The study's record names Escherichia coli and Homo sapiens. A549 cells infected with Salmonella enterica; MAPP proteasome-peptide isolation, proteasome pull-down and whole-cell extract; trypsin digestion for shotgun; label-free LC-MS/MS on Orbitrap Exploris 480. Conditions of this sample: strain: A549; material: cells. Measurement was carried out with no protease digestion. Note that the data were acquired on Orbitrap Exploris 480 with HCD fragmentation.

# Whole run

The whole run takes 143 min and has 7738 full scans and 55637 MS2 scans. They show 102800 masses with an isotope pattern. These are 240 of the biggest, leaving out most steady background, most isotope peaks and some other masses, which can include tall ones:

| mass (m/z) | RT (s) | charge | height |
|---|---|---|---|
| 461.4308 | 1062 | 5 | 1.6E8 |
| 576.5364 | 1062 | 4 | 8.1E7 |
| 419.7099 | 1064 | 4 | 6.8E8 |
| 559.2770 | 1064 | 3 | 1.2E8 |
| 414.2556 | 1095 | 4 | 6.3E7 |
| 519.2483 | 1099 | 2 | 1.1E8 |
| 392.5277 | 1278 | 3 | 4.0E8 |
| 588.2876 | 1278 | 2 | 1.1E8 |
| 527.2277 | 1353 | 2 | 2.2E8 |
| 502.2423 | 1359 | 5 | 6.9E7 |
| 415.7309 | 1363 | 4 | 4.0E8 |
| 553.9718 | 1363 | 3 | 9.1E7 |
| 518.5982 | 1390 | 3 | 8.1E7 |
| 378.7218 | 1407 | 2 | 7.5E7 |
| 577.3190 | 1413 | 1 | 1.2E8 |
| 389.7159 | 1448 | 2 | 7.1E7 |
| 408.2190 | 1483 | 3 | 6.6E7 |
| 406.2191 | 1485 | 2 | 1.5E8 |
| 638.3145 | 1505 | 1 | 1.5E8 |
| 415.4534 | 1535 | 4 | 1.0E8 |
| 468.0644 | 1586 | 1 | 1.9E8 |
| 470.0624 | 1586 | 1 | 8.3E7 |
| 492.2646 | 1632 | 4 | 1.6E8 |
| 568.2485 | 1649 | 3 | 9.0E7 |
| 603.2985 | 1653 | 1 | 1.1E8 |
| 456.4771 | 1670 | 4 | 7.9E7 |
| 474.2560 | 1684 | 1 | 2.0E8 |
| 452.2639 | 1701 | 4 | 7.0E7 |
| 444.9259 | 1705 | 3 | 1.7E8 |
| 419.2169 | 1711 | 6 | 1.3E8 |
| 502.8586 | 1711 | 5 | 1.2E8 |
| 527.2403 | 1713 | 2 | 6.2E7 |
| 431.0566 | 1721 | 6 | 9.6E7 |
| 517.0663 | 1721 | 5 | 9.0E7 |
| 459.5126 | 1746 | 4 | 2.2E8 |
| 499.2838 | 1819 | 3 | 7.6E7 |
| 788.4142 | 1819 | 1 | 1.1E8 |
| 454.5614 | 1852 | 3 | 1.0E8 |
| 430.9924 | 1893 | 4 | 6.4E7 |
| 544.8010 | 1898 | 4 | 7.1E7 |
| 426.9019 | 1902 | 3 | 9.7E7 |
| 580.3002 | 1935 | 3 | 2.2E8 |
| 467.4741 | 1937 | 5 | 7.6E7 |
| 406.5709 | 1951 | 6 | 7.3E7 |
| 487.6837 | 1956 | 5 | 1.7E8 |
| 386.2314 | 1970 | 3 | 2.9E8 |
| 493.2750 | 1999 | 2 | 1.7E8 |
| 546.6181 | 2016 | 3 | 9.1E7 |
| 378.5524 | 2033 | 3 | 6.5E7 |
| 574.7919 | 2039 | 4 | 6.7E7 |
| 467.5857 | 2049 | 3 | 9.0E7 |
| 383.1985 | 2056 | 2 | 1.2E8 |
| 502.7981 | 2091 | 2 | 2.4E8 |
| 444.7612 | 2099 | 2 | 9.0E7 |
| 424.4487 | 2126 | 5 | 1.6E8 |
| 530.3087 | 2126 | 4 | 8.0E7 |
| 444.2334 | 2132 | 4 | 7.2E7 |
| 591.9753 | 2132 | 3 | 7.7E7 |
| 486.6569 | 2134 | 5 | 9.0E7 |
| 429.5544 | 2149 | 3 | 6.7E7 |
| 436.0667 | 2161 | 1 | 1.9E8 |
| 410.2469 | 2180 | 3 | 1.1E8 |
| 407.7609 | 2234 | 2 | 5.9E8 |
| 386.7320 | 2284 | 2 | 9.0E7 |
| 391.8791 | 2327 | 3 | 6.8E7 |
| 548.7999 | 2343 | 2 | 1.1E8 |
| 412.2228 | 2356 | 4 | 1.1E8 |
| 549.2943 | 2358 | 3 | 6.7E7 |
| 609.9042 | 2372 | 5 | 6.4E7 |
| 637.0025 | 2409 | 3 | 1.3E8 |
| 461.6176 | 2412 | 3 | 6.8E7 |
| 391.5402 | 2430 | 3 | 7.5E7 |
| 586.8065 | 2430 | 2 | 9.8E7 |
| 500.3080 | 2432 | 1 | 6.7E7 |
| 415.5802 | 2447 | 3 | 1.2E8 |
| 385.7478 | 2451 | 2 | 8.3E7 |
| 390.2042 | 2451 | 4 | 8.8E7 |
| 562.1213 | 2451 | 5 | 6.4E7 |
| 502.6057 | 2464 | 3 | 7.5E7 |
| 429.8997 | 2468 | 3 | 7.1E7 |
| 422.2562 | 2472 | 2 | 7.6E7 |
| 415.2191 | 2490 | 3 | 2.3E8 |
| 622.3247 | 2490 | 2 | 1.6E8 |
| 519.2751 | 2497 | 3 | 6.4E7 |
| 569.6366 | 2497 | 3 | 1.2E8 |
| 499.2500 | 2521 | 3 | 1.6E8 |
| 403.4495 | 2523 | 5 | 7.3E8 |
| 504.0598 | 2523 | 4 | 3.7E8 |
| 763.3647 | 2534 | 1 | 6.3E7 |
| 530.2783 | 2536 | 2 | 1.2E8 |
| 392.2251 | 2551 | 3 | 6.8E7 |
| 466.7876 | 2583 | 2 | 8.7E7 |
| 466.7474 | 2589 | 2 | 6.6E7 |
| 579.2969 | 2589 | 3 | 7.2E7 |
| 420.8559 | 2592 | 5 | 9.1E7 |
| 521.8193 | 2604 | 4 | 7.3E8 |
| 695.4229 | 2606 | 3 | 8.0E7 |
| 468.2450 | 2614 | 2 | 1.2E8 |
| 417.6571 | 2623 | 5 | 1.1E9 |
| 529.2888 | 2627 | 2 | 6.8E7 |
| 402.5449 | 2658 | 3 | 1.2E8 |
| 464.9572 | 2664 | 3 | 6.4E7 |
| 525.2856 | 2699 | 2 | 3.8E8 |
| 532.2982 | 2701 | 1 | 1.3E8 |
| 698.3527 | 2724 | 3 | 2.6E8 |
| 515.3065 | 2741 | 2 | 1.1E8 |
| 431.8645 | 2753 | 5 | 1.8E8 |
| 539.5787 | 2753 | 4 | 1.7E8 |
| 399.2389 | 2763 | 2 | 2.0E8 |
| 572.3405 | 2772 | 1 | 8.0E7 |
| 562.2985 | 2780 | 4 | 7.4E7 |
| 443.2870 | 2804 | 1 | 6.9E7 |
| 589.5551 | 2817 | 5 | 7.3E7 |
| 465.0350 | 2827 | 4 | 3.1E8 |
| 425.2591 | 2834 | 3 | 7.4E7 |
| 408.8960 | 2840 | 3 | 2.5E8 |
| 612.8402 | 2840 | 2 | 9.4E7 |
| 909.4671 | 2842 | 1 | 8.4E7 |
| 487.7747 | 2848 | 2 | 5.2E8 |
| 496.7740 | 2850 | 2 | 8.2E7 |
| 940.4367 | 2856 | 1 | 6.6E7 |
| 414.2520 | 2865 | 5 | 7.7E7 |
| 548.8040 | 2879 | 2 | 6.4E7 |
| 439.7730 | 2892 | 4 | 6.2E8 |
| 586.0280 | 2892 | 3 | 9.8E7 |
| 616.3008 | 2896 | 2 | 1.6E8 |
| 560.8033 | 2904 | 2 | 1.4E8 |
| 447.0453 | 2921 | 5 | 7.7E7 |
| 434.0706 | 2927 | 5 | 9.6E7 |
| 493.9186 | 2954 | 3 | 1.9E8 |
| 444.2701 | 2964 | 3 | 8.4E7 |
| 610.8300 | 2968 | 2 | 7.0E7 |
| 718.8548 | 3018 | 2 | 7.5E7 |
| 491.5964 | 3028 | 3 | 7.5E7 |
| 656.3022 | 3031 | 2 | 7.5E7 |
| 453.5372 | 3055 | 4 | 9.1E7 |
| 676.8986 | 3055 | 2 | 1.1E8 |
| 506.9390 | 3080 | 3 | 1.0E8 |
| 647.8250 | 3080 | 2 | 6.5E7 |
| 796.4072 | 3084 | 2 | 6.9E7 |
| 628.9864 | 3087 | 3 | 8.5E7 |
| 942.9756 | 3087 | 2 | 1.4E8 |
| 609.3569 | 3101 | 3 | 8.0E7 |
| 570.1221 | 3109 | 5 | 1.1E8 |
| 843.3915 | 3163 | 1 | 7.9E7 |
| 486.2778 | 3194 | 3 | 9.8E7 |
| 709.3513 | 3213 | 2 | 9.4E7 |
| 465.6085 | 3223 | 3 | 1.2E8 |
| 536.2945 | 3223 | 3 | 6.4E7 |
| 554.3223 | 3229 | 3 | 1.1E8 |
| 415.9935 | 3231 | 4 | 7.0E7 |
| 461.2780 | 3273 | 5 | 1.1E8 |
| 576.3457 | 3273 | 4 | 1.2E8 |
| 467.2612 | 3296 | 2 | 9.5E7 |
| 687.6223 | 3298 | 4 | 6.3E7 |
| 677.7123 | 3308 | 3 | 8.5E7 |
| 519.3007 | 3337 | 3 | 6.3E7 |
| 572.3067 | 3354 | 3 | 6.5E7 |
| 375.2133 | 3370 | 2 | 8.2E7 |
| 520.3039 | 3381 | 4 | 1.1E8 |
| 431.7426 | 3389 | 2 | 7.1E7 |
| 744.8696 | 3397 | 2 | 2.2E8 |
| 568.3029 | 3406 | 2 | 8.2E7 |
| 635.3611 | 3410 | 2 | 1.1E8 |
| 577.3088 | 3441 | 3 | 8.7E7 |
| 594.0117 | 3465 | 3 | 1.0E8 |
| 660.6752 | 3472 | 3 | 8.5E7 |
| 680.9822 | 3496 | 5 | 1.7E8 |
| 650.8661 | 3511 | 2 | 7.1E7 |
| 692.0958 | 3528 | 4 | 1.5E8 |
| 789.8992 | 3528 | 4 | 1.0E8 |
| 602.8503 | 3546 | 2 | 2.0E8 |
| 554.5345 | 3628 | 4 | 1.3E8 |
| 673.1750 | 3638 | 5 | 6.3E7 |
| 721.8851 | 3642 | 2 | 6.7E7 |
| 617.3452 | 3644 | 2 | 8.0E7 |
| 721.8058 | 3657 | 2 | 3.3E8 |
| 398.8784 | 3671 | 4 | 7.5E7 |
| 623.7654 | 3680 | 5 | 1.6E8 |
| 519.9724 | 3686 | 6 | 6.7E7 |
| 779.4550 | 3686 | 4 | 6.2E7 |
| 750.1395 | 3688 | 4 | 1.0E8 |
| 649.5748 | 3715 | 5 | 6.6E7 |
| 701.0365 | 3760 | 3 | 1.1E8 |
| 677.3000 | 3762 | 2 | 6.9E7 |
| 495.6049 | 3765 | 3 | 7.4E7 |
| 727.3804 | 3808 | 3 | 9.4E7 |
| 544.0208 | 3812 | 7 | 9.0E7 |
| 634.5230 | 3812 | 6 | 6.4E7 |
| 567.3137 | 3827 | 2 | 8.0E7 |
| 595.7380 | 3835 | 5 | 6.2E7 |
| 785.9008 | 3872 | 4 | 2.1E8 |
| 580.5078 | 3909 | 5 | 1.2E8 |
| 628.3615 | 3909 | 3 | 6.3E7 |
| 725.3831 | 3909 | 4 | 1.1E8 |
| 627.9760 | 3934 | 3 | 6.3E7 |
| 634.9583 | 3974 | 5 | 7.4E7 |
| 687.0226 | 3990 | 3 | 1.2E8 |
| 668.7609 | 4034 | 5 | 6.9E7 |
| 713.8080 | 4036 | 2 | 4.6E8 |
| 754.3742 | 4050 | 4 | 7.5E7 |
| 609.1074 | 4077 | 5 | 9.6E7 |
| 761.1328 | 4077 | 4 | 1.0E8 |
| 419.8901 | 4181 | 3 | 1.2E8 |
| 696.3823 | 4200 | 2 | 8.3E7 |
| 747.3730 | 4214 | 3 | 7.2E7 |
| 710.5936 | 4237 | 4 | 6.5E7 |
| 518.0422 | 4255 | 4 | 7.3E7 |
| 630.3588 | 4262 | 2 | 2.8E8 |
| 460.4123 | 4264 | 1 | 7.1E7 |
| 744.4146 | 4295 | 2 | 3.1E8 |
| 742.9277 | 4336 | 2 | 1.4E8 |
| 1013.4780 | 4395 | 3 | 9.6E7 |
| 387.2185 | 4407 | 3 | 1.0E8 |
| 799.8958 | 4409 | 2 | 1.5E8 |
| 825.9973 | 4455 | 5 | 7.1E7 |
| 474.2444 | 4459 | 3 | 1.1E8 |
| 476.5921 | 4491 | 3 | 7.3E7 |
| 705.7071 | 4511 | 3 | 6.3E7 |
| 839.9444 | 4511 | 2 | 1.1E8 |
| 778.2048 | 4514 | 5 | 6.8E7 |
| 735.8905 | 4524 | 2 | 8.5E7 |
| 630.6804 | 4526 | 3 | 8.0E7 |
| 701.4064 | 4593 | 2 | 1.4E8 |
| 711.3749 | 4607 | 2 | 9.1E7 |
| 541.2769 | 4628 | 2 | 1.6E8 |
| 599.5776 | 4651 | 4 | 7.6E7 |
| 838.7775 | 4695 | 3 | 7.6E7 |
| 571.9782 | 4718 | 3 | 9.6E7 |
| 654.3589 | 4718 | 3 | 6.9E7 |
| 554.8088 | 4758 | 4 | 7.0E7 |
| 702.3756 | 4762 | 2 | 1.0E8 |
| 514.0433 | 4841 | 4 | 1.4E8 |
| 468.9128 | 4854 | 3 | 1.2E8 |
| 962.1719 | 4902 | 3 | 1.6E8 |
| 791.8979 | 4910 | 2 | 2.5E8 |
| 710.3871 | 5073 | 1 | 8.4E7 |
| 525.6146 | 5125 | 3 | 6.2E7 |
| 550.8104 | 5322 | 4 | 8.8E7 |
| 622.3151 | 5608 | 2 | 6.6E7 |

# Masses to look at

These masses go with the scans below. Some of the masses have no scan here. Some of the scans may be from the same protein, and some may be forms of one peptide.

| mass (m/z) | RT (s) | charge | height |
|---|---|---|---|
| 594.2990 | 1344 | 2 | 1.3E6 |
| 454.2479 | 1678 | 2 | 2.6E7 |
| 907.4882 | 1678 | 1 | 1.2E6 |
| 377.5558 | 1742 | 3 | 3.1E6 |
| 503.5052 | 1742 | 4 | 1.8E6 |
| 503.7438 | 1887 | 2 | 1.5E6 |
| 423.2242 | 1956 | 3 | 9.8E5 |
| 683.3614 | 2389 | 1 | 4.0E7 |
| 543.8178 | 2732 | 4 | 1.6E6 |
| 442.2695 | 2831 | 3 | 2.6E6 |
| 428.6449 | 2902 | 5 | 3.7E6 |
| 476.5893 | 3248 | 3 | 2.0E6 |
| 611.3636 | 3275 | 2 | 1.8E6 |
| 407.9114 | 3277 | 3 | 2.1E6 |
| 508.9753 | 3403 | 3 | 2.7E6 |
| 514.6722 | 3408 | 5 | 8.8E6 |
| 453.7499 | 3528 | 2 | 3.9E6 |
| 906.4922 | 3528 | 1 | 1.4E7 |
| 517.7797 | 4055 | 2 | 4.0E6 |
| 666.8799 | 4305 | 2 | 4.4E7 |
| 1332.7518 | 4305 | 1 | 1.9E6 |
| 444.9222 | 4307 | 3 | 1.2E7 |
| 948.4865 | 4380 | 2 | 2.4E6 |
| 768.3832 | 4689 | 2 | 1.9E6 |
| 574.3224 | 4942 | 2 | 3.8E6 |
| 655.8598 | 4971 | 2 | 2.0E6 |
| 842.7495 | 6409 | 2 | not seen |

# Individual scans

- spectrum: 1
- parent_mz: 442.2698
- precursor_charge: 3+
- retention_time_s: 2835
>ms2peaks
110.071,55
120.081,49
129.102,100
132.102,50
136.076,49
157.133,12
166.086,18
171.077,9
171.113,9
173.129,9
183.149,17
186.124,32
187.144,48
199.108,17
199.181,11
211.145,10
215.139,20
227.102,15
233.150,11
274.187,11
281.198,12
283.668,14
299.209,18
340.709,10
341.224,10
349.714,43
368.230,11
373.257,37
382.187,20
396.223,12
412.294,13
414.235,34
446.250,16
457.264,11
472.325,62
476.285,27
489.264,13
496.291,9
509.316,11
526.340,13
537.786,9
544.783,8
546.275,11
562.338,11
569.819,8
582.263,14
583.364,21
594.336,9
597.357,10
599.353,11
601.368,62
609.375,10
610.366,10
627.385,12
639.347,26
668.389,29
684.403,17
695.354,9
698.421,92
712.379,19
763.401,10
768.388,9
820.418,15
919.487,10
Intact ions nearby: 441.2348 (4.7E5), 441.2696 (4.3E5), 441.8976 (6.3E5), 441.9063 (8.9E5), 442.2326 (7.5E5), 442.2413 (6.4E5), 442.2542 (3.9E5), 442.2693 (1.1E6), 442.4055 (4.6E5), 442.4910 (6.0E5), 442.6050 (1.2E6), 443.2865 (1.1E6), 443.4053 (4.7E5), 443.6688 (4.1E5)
Call: GKIINTPEVVRV (0.99)
Identified fragments: y2 274.19, y3 373.26, y4 472.33, y5 601.37, y6 698.42, y6 2+ 349.71, y8 2+ 457.26, b2 186.12, b3 299.21, b4 412.29, b5 526.34, b6 627.39, y5-H2O 583.36, y6-H2O 2+ 340.71, b3-H2O 281.20, b5-NH3 509.32, b6-H2O 609.38

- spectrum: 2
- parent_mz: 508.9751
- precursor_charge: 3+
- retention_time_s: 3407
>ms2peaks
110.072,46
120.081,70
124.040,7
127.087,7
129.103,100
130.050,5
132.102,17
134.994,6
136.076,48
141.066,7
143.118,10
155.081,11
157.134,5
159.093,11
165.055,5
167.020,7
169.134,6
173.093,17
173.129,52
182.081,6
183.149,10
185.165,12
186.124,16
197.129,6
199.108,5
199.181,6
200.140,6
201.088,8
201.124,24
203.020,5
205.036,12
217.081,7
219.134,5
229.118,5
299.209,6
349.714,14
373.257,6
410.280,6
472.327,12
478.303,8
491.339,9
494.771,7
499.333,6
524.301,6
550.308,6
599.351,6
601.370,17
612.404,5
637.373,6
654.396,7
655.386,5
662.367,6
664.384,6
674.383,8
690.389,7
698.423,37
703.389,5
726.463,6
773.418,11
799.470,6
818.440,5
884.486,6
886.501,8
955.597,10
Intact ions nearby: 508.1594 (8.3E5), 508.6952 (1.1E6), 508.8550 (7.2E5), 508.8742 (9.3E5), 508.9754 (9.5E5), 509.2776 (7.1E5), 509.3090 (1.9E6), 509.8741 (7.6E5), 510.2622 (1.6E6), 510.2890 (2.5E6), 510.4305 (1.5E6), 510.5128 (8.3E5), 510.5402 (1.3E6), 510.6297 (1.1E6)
Relative to scan 1, the neutral mass is about 200.12 Da heavier. Shared peaks include that scan's y3, y4, y5, y6 and y6 2+. Shifted by that mass: that scan's b3 to 499.33 (b5 here), b4 to 612.40 (b6 here), b5 to 726.46 (b7 here).
Call: SLGKIINTPEVVRV (0.99)
Identified fragments: y3 373.26, y4 472.33, y5 601.37, y6 698.42, y6 2+ 349.71, y7 799.47, b2 201.12, b5 499.33, b6 612.40, b7 726.46, y12-NH3 2+ 654.40, a2 173.13, int(LGK) 299.21

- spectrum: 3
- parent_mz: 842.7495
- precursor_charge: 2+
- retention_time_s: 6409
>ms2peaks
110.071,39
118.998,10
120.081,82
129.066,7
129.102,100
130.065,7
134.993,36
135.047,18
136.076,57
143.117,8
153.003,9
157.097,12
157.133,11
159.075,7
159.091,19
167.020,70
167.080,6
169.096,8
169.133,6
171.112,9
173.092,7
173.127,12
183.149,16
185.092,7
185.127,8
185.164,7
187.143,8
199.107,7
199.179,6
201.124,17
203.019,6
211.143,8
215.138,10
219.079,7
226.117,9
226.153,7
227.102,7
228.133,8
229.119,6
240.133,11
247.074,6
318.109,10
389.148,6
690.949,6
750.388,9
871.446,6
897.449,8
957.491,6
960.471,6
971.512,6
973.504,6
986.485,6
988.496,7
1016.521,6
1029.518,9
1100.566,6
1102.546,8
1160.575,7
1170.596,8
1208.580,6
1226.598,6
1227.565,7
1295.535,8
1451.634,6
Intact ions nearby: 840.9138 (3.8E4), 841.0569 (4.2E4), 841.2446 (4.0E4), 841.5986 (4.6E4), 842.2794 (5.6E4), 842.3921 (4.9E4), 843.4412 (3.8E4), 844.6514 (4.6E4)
Call: no confident match

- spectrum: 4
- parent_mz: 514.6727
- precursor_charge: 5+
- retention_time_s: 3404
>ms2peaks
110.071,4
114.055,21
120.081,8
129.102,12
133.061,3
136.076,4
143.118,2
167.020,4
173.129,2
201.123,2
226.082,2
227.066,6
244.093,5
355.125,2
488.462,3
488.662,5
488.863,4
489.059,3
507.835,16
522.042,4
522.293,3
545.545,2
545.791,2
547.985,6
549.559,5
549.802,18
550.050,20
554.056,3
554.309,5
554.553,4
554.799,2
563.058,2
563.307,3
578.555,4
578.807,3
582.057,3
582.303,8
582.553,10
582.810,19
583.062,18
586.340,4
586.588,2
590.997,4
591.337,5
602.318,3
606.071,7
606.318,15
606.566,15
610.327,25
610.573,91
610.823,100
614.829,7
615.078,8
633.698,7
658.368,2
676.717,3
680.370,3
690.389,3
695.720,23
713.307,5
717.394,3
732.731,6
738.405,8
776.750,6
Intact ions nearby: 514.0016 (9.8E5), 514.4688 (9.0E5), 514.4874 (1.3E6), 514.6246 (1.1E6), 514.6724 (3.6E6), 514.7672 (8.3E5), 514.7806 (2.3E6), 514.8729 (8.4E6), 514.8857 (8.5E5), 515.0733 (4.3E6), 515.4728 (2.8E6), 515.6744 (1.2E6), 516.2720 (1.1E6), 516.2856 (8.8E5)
Call: unassigned

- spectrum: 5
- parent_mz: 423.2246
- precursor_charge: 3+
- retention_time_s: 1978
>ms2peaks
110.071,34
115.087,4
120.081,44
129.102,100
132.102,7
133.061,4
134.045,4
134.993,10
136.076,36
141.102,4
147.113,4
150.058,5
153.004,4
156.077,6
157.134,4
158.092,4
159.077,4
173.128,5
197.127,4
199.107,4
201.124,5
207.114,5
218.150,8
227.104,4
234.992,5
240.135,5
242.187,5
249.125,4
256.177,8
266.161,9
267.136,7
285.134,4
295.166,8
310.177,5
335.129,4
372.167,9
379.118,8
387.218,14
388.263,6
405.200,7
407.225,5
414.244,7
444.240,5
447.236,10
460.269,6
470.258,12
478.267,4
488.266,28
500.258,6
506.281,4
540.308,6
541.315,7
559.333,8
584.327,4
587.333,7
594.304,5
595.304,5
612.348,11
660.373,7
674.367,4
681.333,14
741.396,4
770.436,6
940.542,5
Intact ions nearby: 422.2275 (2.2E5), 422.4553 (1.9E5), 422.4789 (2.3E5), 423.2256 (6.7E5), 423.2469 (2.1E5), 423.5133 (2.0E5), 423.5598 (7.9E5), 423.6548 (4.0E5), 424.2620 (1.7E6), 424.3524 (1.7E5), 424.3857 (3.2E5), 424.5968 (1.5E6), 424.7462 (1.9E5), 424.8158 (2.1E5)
Call: RVMTVSFHKY (0.99)
Identified fragments: y2 310.18, y3 447.24, y4 594.30, y5 681.33, b2 256.18, b3 387.22, b4 488.27, b5 587.33, b6 674.37, b2-NH3 2+ 120.08, b4-H2O 470.26, a4 460.27, int(SFH) 372.17, imm H 110.07, imm Y 136.08

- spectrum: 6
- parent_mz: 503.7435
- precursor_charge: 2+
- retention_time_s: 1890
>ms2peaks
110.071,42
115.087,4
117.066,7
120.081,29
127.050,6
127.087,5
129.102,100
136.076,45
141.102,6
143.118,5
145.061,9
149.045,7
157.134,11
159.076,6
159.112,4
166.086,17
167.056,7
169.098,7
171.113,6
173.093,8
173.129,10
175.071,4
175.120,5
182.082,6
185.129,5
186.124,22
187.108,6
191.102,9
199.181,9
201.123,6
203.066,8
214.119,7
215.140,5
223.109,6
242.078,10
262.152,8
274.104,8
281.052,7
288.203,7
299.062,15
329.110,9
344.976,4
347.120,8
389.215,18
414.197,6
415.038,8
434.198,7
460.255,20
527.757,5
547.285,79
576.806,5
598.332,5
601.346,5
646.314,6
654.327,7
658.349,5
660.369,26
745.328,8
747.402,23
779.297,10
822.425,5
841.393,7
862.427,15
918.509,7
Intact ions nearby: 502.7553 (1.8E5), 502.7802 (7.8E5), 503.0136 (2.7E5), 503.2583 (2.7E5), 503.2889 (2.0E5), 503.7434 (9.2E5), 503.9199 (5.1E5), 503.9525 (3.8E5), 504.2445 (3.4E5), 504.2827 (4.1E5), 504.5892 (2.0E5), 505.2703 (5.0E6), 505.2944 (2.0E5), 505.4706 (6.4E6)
Call: GSDSLSGDRL (0.99)
Identified fragments: y2 288.20, y4 460.26, y5 547.29, y6 660.37, y7 747.40, y8 862.43, b2 145.06, b4 347.12, b2-H2O 127.05, b3-H2O 242.08, b4-H2O 329.11, a2 117.07

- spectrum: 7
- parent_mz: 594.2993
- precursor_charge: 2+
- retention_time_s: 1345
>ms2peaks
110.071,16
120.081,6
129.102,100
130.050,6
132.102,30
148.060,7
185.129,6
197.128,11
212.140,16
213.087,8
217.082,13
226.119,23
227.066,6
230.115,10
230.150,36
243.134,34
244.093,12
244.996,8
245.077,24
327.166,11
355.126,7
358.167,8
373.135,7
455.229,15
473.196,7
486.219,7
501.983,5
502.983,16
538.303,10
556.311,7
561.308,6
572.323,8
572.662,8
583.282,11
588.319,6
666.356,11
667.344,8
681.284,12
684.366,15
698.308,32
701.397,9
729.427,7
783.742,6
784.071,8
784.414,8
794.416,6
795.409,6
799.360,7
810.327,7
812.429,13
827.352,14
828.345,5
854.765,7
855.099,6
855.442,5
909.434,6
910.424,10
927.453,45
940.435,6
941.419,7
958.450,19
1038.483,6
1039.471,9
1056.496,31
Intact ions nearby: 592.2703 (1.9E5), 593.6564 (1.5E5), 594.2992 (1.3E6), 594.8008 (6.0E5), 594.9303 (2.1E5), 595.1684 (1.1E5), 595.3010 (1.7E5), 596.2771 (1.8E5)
Call: KTPQTQQDEL (0.99)
Identified fragments: y1 132.10, y8 958.45, b2 230.15, b5 556.31, b6 684.37, b7 812.43, b8 927.45, b9 1056.50, y2-H2O 243.13, y4-H2O 486.22, y8-H2O 940.44, y8-NH3 941.42, b2-H2O 212.14, b5-H2O 538.30, b6-H2O 666.36, b6-NH3 667.34, b7-H2O 794.42, b8-NH3 910.42, b8-H2O 2+ 455.23, b9-H2O 1038.48, b9-NH3 1039.47, int(DE-CO) 217.08, int(PQ) 226.12, int(DE-H2O) 227.07, int(QT) 230.12, int(QD) 244.09, int(DE) 245.08, int(TPQ) 327.17, int(QDE-H2O) 355.13, int(QDE) 373.14, int(PQTQQ) 583.28, int(PQTQQD) 698.31

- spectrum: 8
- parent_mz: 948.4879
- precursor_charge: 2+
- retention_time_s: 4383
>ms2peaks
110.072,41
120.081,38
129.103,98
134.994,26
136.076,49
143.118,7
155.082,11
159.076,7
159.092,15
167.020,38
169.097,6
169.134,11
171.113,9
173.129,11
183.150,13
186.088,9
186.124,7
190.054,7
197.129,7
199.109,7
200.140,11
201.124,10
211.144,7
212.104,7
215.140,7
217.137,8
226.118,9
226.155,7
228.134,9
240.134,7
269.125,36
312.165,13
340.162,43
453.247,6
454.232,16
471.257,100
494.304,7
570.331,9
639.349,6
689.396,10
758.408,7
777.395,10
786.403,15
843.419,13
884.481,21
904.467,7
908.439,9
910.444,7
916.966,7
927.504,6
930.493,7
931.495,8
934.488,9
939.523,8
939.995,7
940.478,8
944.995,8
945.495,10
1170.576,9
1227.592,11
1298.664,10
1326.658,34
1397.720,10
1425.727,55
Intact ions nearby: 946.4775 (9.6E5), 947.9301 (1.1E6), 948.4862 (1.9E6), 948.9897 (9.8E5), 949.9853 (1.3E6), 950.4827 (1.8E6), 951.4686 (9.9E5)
Call: SFIAVMHGPTEGVVPGNAL (0.90)
Identified fragments: y5 471.26, y6 570.33, b7 786.40, b8 843.42, b9 940.48, b11 1170.58, b12 1227.59, b13 1326.66, b14 1425.73, y5-NH3 454.23, a7 758.41, a13 1298.66, prec-NH3 2+ 940.00, int(PGN) 269.13, int(PGNA) 340.16, imm H 110.07, imm F 120.08

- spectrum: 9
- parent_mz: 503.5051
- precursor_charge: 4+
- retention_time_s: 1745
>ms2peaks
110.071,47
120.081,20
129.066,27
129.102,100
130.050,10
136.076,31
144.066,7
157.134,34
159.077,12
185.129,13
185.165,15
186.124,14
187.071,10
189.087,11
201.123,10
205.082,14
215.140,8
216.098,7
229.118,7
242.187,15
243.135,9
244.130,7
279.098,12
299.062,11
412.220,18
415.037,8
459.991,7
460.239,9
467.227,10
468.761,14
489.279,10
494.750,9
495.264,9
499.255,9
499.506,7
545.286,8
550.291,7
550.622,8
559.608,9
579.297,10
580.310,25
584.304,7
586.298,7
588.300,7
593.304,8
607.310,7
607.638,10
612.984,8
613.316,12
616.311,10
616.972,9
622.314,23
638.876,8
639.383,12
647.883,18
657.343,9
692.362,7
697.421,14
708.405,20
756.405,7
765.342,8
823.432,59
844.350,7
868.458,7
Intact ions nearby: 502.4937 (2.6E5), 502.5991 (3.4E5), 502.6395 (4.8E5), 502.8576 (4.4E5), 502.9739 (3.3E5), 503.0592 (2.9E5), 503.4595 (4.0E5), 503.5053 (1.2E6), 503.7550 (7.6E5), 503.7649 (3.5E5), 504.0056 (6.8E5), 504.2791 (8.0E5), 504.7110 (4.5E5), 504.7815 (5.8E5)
Call: not identified

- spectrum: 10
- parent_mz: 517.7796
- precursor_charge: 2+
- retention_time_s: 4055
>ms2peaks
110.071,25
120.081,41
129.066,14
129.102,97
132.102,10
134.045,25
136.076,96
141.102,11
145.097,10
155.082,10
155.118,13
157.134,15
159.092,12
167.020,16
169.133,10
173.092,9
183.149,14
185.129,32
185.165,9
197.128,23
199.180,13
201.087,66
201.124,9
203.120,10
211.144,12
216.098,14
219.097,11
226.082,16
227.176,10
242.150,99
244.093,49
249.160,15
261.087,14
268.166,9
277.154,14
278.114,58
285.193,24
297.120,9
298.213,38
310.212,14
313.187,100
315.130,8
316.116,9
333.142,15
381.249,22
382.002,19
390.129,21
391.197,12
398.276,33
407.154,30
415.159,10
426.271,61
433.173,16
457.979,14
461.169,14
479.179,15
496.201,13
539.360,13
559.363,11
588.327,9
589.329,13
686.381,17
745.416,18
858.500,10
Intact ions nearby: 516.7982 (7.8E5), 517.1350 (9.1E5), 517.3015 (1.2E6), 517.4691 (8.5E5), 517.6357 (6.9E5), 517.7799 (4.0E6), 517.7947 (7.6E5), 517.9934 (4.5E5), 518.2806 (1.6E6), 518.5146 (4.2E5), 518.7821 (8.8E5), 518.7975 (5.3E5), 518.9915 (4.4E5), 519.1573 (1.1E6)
Call: GALALIYNEA (0.99)
Identified fragments: y2 219.10, y3 333.14, y4 496.20, b2 129.07, b3 242.15, b4 313.19, b5 426.27, b6 539.36, y2-H2O 201.09, y3-H2O 315.13, y3-NH3 316.12, y4-NH3 479.18, a4 285.19, a5 398.28, int(LAL) 298.21, int(IYN) 391.20, int(YNE) 407.15, imm Y 136.08

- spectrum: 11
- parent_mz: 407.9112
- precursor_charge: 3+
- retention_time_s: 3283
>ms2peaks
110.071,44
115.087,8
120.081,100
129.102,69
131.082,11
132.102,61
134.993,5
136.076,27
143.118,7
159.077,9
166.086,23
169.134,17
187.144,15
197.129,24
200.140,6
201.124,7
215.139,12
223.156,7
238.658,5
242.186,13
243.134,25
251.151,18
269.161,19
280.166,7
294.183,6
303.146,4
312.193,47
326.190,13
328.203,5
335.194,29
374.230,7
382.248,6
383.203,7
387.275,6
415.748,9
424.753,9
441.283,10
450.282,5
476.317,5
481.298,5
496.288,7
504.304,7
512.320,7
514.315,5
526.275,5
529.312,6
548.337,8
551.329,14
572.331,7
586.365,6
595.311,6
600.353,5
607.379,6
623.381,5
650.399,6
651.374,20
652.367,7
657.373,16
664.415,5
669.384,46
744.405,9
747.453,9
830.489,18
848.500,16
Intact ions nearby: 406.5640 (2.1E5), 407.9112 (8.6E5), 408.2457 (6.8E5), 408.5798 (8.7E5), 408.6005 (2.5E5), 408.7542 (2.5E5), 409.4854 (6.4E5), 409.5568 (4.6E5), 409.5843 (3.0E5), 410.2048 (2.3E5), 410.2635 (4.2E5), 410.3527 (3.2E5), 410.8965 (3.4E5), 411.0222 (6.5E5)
Call: AKHLTPVTLEL (0.99)
Identified fragments: y1 132.10, y3 374.23, b2 200.14, b4 450.28, b5 551.33, b7 747.45, b8 848.50, b8 2+ 424.75, b9 2+ 481.30, y2-H2O 243.13, b8-H2O 830.49, b8-H2O 2+ 415.75, int(LTP-H2O) 294.18, int(LTP) 312.19, imm H 110.07

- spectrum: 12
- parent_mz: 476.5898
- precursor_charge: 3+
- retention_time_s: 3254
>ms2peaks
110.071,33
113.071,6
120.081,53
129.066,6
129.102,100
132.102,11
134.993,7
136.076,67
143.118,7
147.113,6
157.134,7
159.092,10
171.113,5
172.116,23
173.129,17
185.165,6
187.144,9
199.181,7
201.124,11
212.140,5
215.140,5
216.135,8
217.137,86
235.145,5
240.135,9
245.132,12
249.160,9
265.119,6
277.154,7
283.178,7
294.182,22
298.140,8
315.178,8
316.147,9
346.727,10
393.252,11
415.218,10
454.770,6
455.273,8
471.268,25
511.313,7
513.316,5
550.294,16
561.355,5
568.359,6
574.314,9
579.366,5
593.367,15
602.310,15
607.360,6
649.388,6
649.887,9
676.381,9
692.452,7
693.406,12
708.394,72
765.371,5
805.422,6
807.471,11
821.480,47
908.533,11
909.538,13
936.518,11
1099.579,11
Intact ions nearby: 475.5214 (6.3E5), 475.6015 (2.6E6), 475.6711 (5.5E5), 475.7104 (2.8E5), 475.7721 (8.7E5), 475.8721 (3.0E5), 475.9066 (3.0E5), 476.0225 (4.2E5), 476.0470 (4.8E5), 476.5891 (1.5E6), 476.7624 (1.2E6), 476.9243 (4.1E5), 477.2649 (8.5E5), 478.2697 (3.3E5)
Call: AGTVYEDLRYKL (0.99)
Identified fragments: y1 132.10, y4 579.37, y5 692.45, y5 2+ 346.73, y6 807.47, y7 936.52, y8 1099.58, y8 2+ 550.29, b2 129.07, y4-H2O 561.36, imm Y 136.08
Likely co-fragmented peptide: MLDTVVFK/2 at m/z 476.76, with y1 147.11, b2 245.13, y2 294.18, y3 393.25, y5 593.37, y6 708.39, y7 821.48

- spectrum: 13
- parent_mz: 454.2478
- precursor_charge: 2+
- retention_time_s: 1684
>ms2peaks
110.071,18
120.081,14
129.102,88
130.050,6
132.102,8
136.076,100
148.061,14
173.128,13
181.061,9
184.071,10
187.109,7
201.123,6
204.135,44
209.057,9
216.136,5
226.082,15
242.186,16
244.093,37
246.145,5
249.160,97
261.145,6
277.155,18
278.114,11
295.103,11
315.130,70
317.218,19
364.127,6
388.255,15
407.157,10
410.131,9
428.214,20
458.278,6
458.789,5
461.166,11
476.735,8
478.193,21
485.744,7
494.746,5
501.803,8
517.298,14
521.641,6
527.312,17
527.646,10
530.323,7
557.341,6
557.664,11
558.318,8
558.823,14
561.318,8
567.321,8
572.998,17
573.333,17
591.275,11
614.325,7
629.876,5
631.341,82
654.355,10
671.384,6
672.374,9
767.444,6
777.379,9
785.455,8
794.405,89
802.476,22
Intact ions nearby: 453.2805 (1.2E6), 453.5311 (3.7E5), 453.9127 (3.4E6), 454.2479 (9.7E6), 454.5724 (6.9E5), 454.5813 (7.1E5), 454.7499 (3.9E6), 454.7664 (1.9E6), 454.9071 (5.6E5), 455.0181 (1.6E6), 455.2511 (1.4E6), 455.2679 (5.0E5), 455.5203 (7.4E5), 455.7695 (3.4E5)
Call: IYNEALKG (0.99)
Identified fragments: y2 204.14, y3 317.22, y4 388.26, y5 517.30, y6 631.34, y7 794.41, b2 277.16, b5 591.28, y2-NH3 187.11, y7-NH3 777.38, a2 249.16, int(NE-H2O) 226.08, int(LK) 242.19, int(NE) 244.09, int(YN) 278.11, int(NEA) 315.13, int(YNE) 407.16, int(NEAL) 428.21, int(YNEA) 478.19, imm Y 136.08

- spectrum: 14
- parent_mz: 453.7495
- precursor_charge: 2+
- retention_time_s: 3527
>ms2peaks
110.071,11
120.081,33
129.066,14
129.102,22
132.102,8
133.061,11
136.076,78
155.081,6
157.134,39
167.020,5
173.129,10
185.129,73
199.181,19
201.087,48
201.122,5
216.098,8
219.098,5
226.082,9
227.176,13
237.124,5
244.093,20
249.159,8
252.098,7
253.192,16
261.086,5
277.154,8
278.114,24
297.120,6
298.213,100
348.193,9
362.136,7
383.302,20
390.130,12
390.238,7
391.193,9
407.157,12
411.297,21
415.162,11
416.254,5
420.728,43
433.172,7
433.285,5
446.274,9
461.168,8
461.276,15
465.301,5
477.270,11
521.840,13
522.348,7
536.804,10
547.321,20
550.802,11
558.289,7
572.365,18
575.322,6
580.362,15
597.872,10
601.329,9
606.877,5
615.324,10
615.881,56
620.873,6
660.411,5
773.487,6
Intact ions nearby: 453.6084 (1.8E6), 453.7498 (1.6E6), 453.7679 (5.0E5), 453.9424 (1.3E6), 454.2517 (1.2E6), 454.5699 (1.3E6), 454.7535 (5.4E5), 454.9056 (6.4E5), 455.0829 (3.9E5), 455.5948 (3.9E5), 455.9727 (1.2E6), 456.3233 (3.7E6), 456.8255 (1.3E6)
Against scan 10, the neutral mass is about 128.06 Da lighter. Shared peaks include that scan's y2. Moved by the same mass: scan 10's b4 to 185.13 (b2 here), b5 to 298.21 (b3 here), b6 to 411.30 (b4 here).
Call: LALIYNEA (0.90)
Identified fragments: y2 219.10, b2 185.13, b3 298.21, b4 411.30, y2-H2O 201.09, a2 157.13, a4 383.30, int(LIY) 390.24, int(YNE) 407.16, int(ALIY) 461.28, imm Y 136.08

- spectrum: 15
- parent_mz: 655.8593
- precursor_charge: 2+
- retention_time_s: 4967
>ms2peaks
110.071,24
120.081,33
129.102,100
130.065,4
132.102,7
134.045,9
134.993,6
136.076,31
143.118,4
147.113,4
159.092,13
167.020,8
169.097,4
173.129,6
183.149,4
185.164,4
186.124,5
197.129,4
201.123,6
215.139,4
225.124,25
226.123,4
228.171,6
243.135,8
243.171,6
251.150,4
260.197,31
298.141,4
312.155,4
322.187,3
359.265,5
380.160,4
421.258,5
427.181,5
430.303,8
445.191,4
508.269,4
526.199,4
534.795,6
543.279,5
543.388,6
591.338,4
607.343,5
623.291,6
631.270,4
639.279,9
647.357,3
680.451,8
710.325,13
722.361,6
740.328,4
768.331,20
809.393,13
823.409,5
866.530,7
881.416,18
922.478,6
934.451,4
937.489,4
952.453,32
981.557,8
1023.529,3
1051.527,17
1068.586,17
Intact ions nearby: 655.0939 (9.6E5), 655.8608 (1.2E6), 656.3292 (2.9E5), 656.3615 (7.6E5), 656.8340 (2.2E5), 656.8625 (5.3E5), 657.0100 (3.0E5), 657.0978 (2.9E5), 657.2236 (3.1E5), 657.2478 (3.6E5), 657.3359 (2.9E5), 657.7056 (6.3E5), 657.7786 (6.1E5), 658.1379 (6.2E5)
Call: [Acetyl]-SLSDWHLAVKL (0.99)
Identified fragments: y1 132.10, y2 260.20, y3 359.27, y4 430.30, y5 543.39, y6 680.45, y7 866.53, y8 981.56, y9 1068.59, y9 2+ 534.80, y10 2+ 591.34, b2 243.14, b4 445.19, b5 631.27, b6 768.33, b7 881.42, b8 952.45, b9 1051.53, y2-NH3 243.17, b2-H2O 225.12, b3-H2O 312.16, b4-H2O 427.18, b8-H2O 934.45, a2 215.14, a9 1023.53, int(LS-CO) 173.13, int(LS) 201.12, int(VK) 228.17, int(HL) 251.15, int(HLA) 322.19, int(HLAV) 421.26, int(WHLA) 508.27, imm H 110.07, imm W 159.09

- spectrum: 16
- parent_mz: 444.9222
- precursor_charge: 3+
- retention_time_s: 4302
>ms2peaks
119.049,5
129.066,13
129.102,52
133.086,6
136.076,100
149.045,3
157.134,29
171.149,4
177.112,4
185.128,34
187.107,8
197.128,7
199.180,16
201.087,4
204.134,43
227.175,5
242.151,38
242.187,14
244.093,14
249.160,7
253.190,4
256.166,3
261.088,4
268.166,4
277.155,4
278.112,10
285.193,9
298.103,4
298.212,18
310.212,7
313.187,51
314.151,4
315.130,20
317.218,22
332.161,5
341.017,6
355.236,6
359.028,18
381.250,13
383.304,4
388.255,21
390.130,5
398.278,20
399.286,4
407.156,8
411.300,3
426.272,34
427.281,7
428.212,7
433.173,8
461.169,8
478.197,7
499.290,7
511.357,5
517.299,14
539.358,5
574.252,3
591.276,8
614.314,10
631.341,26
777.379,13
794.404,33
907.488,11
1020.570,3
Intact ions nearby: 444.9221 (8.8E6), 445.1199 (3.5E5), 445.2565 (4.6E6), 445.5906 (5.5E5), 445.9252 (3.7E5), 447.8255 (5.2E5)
Relative to scan 10, this peptide measures about 298.20 Da heavier. The peaks in common include scan 10's b2, b3, b4, b5 and b6. Moved by the same mass: that scan's y2 to 517.30 (y5 here), y3 to 631.34 (y6 here), y4 to 794.40 (y7 here).
Call: GALALIYNEALKG (0.99)
Identified fragments: y2 204.13, y3 317.22, y4 388.26, y5 517.30, y6 631.34, y7 794.40, y8 907.49, y9 1020.57, b2 129.07, b3 242.15, b4 313.19, b5 426.27, b6 539.36, y2-NH3 187.11, y5-H2O 499.29, y6-NH3 614.31, y7-NH3 777.38, a4 285.19, a5 398.28, a6 511.36, int(AL-CO) 157.13, int(AL) 185.13, int(LI-CO) 199.18, int(EA) 201.09, int(LI) 227.18, int(LK) 242.19, int(NE) 244.09, int(IY-CO) 249.16, int(ALA) 256.17, int(IY) 277.16, int(YN) 278.11, int(LAL) 298.21, int(NEA) 315.13, int(YNE) 407.16, int(LALI) 411.30, int(NEAL) 428.21, int(YNEA) 478.20, imm Y 136.08

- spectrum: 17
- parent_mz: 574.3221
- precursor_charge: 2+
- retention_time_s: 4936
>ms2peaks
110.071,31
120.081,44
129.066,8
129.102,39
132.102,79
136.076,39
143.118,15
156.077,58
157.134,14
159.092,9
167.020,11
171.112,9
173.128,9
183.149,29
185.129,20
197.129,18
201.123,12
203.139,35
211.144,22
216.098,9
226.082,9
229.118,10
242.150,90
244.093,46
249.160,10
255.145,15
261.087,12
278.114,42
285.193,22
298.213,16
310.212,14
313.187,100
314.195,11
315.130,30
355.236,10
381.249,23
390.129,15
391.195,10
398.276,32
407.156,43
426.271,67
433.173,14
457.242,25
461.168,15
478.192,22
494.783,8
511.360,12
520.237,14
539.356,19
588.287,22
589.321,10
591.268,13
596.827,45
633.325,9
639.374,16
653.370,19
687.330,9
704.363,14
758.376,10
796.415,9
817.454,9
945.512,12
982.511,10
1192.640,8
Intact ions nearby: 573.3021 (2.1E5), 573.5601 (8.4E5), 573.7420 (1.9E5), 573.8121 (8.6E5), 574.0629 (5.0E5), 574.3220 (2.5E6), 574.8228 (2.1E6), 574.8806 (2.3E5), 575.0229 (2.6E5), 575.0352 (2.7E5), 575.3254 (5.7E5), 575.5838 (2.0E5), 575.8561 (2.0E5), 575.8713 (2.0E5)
Against scan 10, this peptide measures about 113.09 Da heavier. The peaks in common include that scan's b2, b3, b4, b5 and b6.
Call: GALALIYNEAL (0.99)
Identified fragments: y1 132.10, y2 203.14, b2 129.07, b3 242.15, b4 313.19, b5 426.27, b6 539.36, b9 945.51, y2-H2O 185.13, y6-H2O 704.36, a4 285.19, a5 398.28, a6 511.36, int(LAL) 298.21, int(NEA) 315.13, int(IYN) 391.20, int(YNE) 407.16, int(YNEA) 478.19, int(IYNE) 520.24, imm Y 136.08

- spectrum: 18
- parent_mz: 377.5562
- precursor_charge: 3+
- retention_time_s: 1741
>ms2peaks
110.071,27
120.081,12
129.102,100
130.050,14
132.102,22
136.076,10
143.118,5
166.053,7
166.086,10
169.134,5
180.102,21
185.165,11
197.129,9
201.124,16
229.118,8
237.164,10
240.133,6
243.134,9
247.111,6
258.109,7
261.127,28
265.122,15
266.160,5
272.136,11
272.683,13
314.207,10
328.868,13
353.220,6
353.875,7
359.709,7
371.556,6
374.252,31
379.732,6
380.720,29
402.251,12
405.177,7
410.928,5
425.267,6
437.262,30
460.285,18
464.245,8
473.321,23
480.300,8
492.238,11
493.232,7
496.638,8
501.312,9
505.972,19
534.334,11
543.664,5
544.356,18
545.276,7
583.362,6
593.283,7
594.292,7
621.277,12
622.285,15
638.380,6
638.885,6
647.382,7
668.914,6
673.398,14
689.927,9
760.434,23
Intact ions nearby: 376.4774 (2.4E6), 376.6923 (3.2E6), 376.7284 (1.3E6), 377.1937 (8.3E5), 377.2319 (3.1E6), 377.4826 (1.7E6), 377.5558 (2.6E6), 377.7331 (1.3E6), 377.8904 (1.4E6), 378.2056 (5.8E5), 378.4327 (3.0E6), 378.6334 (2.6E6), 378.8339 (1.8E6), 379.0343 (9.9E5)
Call: [Acetyl]-SKISEAVKRA (0.99)
Identified fragments: y3 374.25, y4 473.32, y4 2+ 237.16, y5 544.36, y5 2+ 272.68, y6 673.40, y7 760.43, y7 2+ 380.72, y8 2+ 437.26, y9 2+ 501.31, b1 130.05, b2-H2O 240.13, b3-H2O 353.22, prec-H2O 3+ 371.56

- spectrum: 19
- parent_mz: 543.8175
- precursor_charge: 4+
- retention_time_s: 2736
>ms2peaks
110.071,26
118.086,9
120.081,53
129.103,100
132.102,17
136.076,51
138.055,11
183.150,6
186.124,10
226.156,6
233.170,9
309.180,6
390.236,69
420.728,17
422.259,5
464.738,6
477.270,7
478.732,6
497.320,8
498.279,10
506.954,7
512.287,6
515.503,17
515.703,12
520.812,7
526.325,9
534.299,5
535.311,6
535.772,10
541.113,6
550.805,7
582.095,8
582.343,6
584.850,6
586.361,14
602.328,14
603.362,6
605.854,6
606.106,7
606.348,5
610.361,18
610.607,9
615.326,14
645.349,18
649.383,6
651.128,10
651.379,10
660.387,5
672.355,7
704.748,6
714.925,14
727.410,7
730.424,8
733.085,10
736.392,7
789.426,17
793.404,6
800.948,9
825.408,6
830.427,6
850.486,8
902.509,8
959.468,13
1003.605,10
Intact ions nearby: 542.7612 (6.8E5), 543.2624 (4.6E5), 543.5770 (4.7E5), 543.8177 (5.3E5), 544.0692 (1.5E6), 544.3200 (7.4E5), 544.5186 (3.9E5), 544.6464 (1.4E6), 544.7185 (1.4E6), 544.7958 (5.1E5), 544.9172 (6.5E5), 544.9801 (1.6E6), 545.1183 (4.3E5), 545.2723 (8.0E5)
Call: NNRLFVGSIPKSKTKEQIL (0.90)
Identified fragments: y1 132.10, y10 2+ 586.36, y13 2+ 714.93, b4 498.28, b5 645.35, imm F 120.08

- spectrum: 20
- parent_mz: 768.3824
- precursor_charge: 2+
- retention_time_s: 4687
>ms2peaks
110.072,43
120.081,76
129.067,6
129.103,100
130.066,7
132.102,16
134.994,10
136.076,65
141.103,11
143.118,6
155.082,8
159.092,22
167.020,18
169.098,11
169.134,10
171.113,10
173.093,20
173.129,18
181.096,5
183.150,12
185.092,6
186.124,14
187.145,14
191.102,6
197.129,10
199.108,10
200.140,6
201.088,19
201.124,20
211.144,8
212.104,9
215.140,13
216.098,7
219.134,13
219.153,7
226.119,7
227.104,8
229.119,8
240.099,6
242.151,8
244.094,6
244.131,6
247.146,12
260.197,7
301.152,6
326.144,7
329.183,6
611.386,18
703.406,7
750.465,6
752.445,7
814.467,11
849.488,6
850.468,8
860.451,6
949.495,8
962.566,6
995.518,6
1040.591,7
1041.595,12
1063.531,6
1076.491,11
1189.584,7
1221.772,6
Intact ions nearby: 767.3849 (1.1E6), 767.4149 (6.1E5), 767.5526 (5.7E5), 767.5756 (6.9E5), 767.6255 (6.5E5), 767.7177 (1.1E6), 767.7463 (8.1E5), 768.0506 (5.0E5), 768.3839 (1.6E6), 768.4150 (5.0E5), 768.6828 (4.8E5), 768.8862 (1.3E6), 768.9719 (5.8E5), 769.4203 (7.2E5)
Call: AEEQDLFKDIQSL (0.98)
Identified fragments: y1 132.10, y2 219.13, y6 703.41, y7 850.47, b2 201.09, b9 1076.49, b10 1189.58, y2-H2O 201.12, y3-H2O 329.18, a2 173.09, imm F 120.08

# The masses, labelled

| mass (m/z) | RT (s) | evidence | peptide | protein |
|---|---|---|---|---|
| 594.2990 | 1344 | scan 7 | KTPQTQQDEL | ALDH3A1 |
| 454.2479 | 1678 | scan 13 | IYNEALKG | S100A6 |
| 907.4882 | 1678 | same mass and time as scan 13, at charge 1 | IYNEALKG | S100A6 |
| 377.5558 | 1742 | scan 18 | [Acetyl]-SKISEAVKRA | ALDH3A1 |
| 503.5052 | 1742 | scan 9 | not assigned | - |
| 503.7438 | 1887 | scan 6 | GSDSLSGDRL | HDAC1 |
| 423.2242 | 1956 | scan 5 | RVMTVSFHKY | HDAC1 (or a close relative) |
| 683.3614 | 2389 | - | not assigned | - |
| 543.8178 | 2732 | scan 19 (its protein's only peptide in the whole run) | NNRLFVGSIPKSKTKEQIL | SYNCRIP (rests on one peptide) |
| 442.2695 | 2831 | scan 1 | GKIINTPEVVRV | EHD1 |
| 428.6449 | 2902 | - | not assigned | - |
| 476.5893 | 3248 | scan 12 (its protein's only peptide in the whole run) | AGTVYEDLRYKL | UBE2C (rests on one peptide) |
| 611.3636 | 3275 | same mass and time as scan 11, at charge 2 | AKHLTPVTLEL | ALDH3A1 (or a close relative) |
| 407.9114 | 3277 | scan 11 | AKHLTPVTLEL | ALDH3A1 (or a close relative) |
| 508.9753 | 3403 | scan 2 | SLGKIINTPEVVRV | EHD1 |
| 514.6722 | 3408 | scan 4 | not assigned | - |
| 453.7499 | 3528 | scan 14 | LALIYNEA | S100A6 |
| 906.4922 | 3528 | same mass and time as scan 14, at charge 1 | LALIYNEA | S100A6 |
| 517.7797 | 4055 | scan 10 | GALALIYNEA | S100A6 |
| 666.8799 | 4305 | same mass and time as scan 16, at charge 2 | GALALIYNEALKG | S100A6 |
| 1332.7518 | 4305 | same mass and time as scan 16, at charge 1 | GALALIYNEALKG | S100A6 |
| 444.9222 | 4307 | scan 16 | GALALIYNEALKG | S100A6 |
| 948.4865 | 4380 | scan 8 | SFIAVMHGPTEGVVPGNAL | EHD1 |
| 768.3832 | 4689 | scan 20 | AEEQDLFKDIQSL | EHD1 |
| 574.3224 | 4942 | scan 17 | GALALIYNEAL | S100A6 |
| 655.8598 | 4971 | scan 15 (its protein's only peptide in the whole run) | [Acetyl]-SLSDWHLAVKL | UBL7 (rests on one peptide) |
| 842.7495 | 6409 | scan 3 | not assigned | - |

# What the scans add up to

- Scans 1, 2, 8 and 20: 4 peptides of EH domain-containing protein 1 (EHD1, Q9H4M9). These scans cover residues 96-114, 239-252 and 273-285 of its 534 residues.
- Scans 5 and 6: 2 peptides of Histone deacetylase 1 (HDAC1, Q13547). These scans cover residues 192-201 and 262-271 of its 482 residues. 1 of the peptides could also come from a close relative.
- Scans 7, 11 and 18: 3 peptides of Aldehyde dehydrogenase, dimeric NADP-preferring (ALDH3A1, P30838). These scans cover residues 2-11, 89-98 and 201-211 of its 453 residues. 1 of the peptides could also come from a close relative.
- Scans 10, 13, 14, 16 and 17: 5 peptides of Protein S100-A6 (S100A6, P06703). These scans cover residues 78-90 of its 90 residues.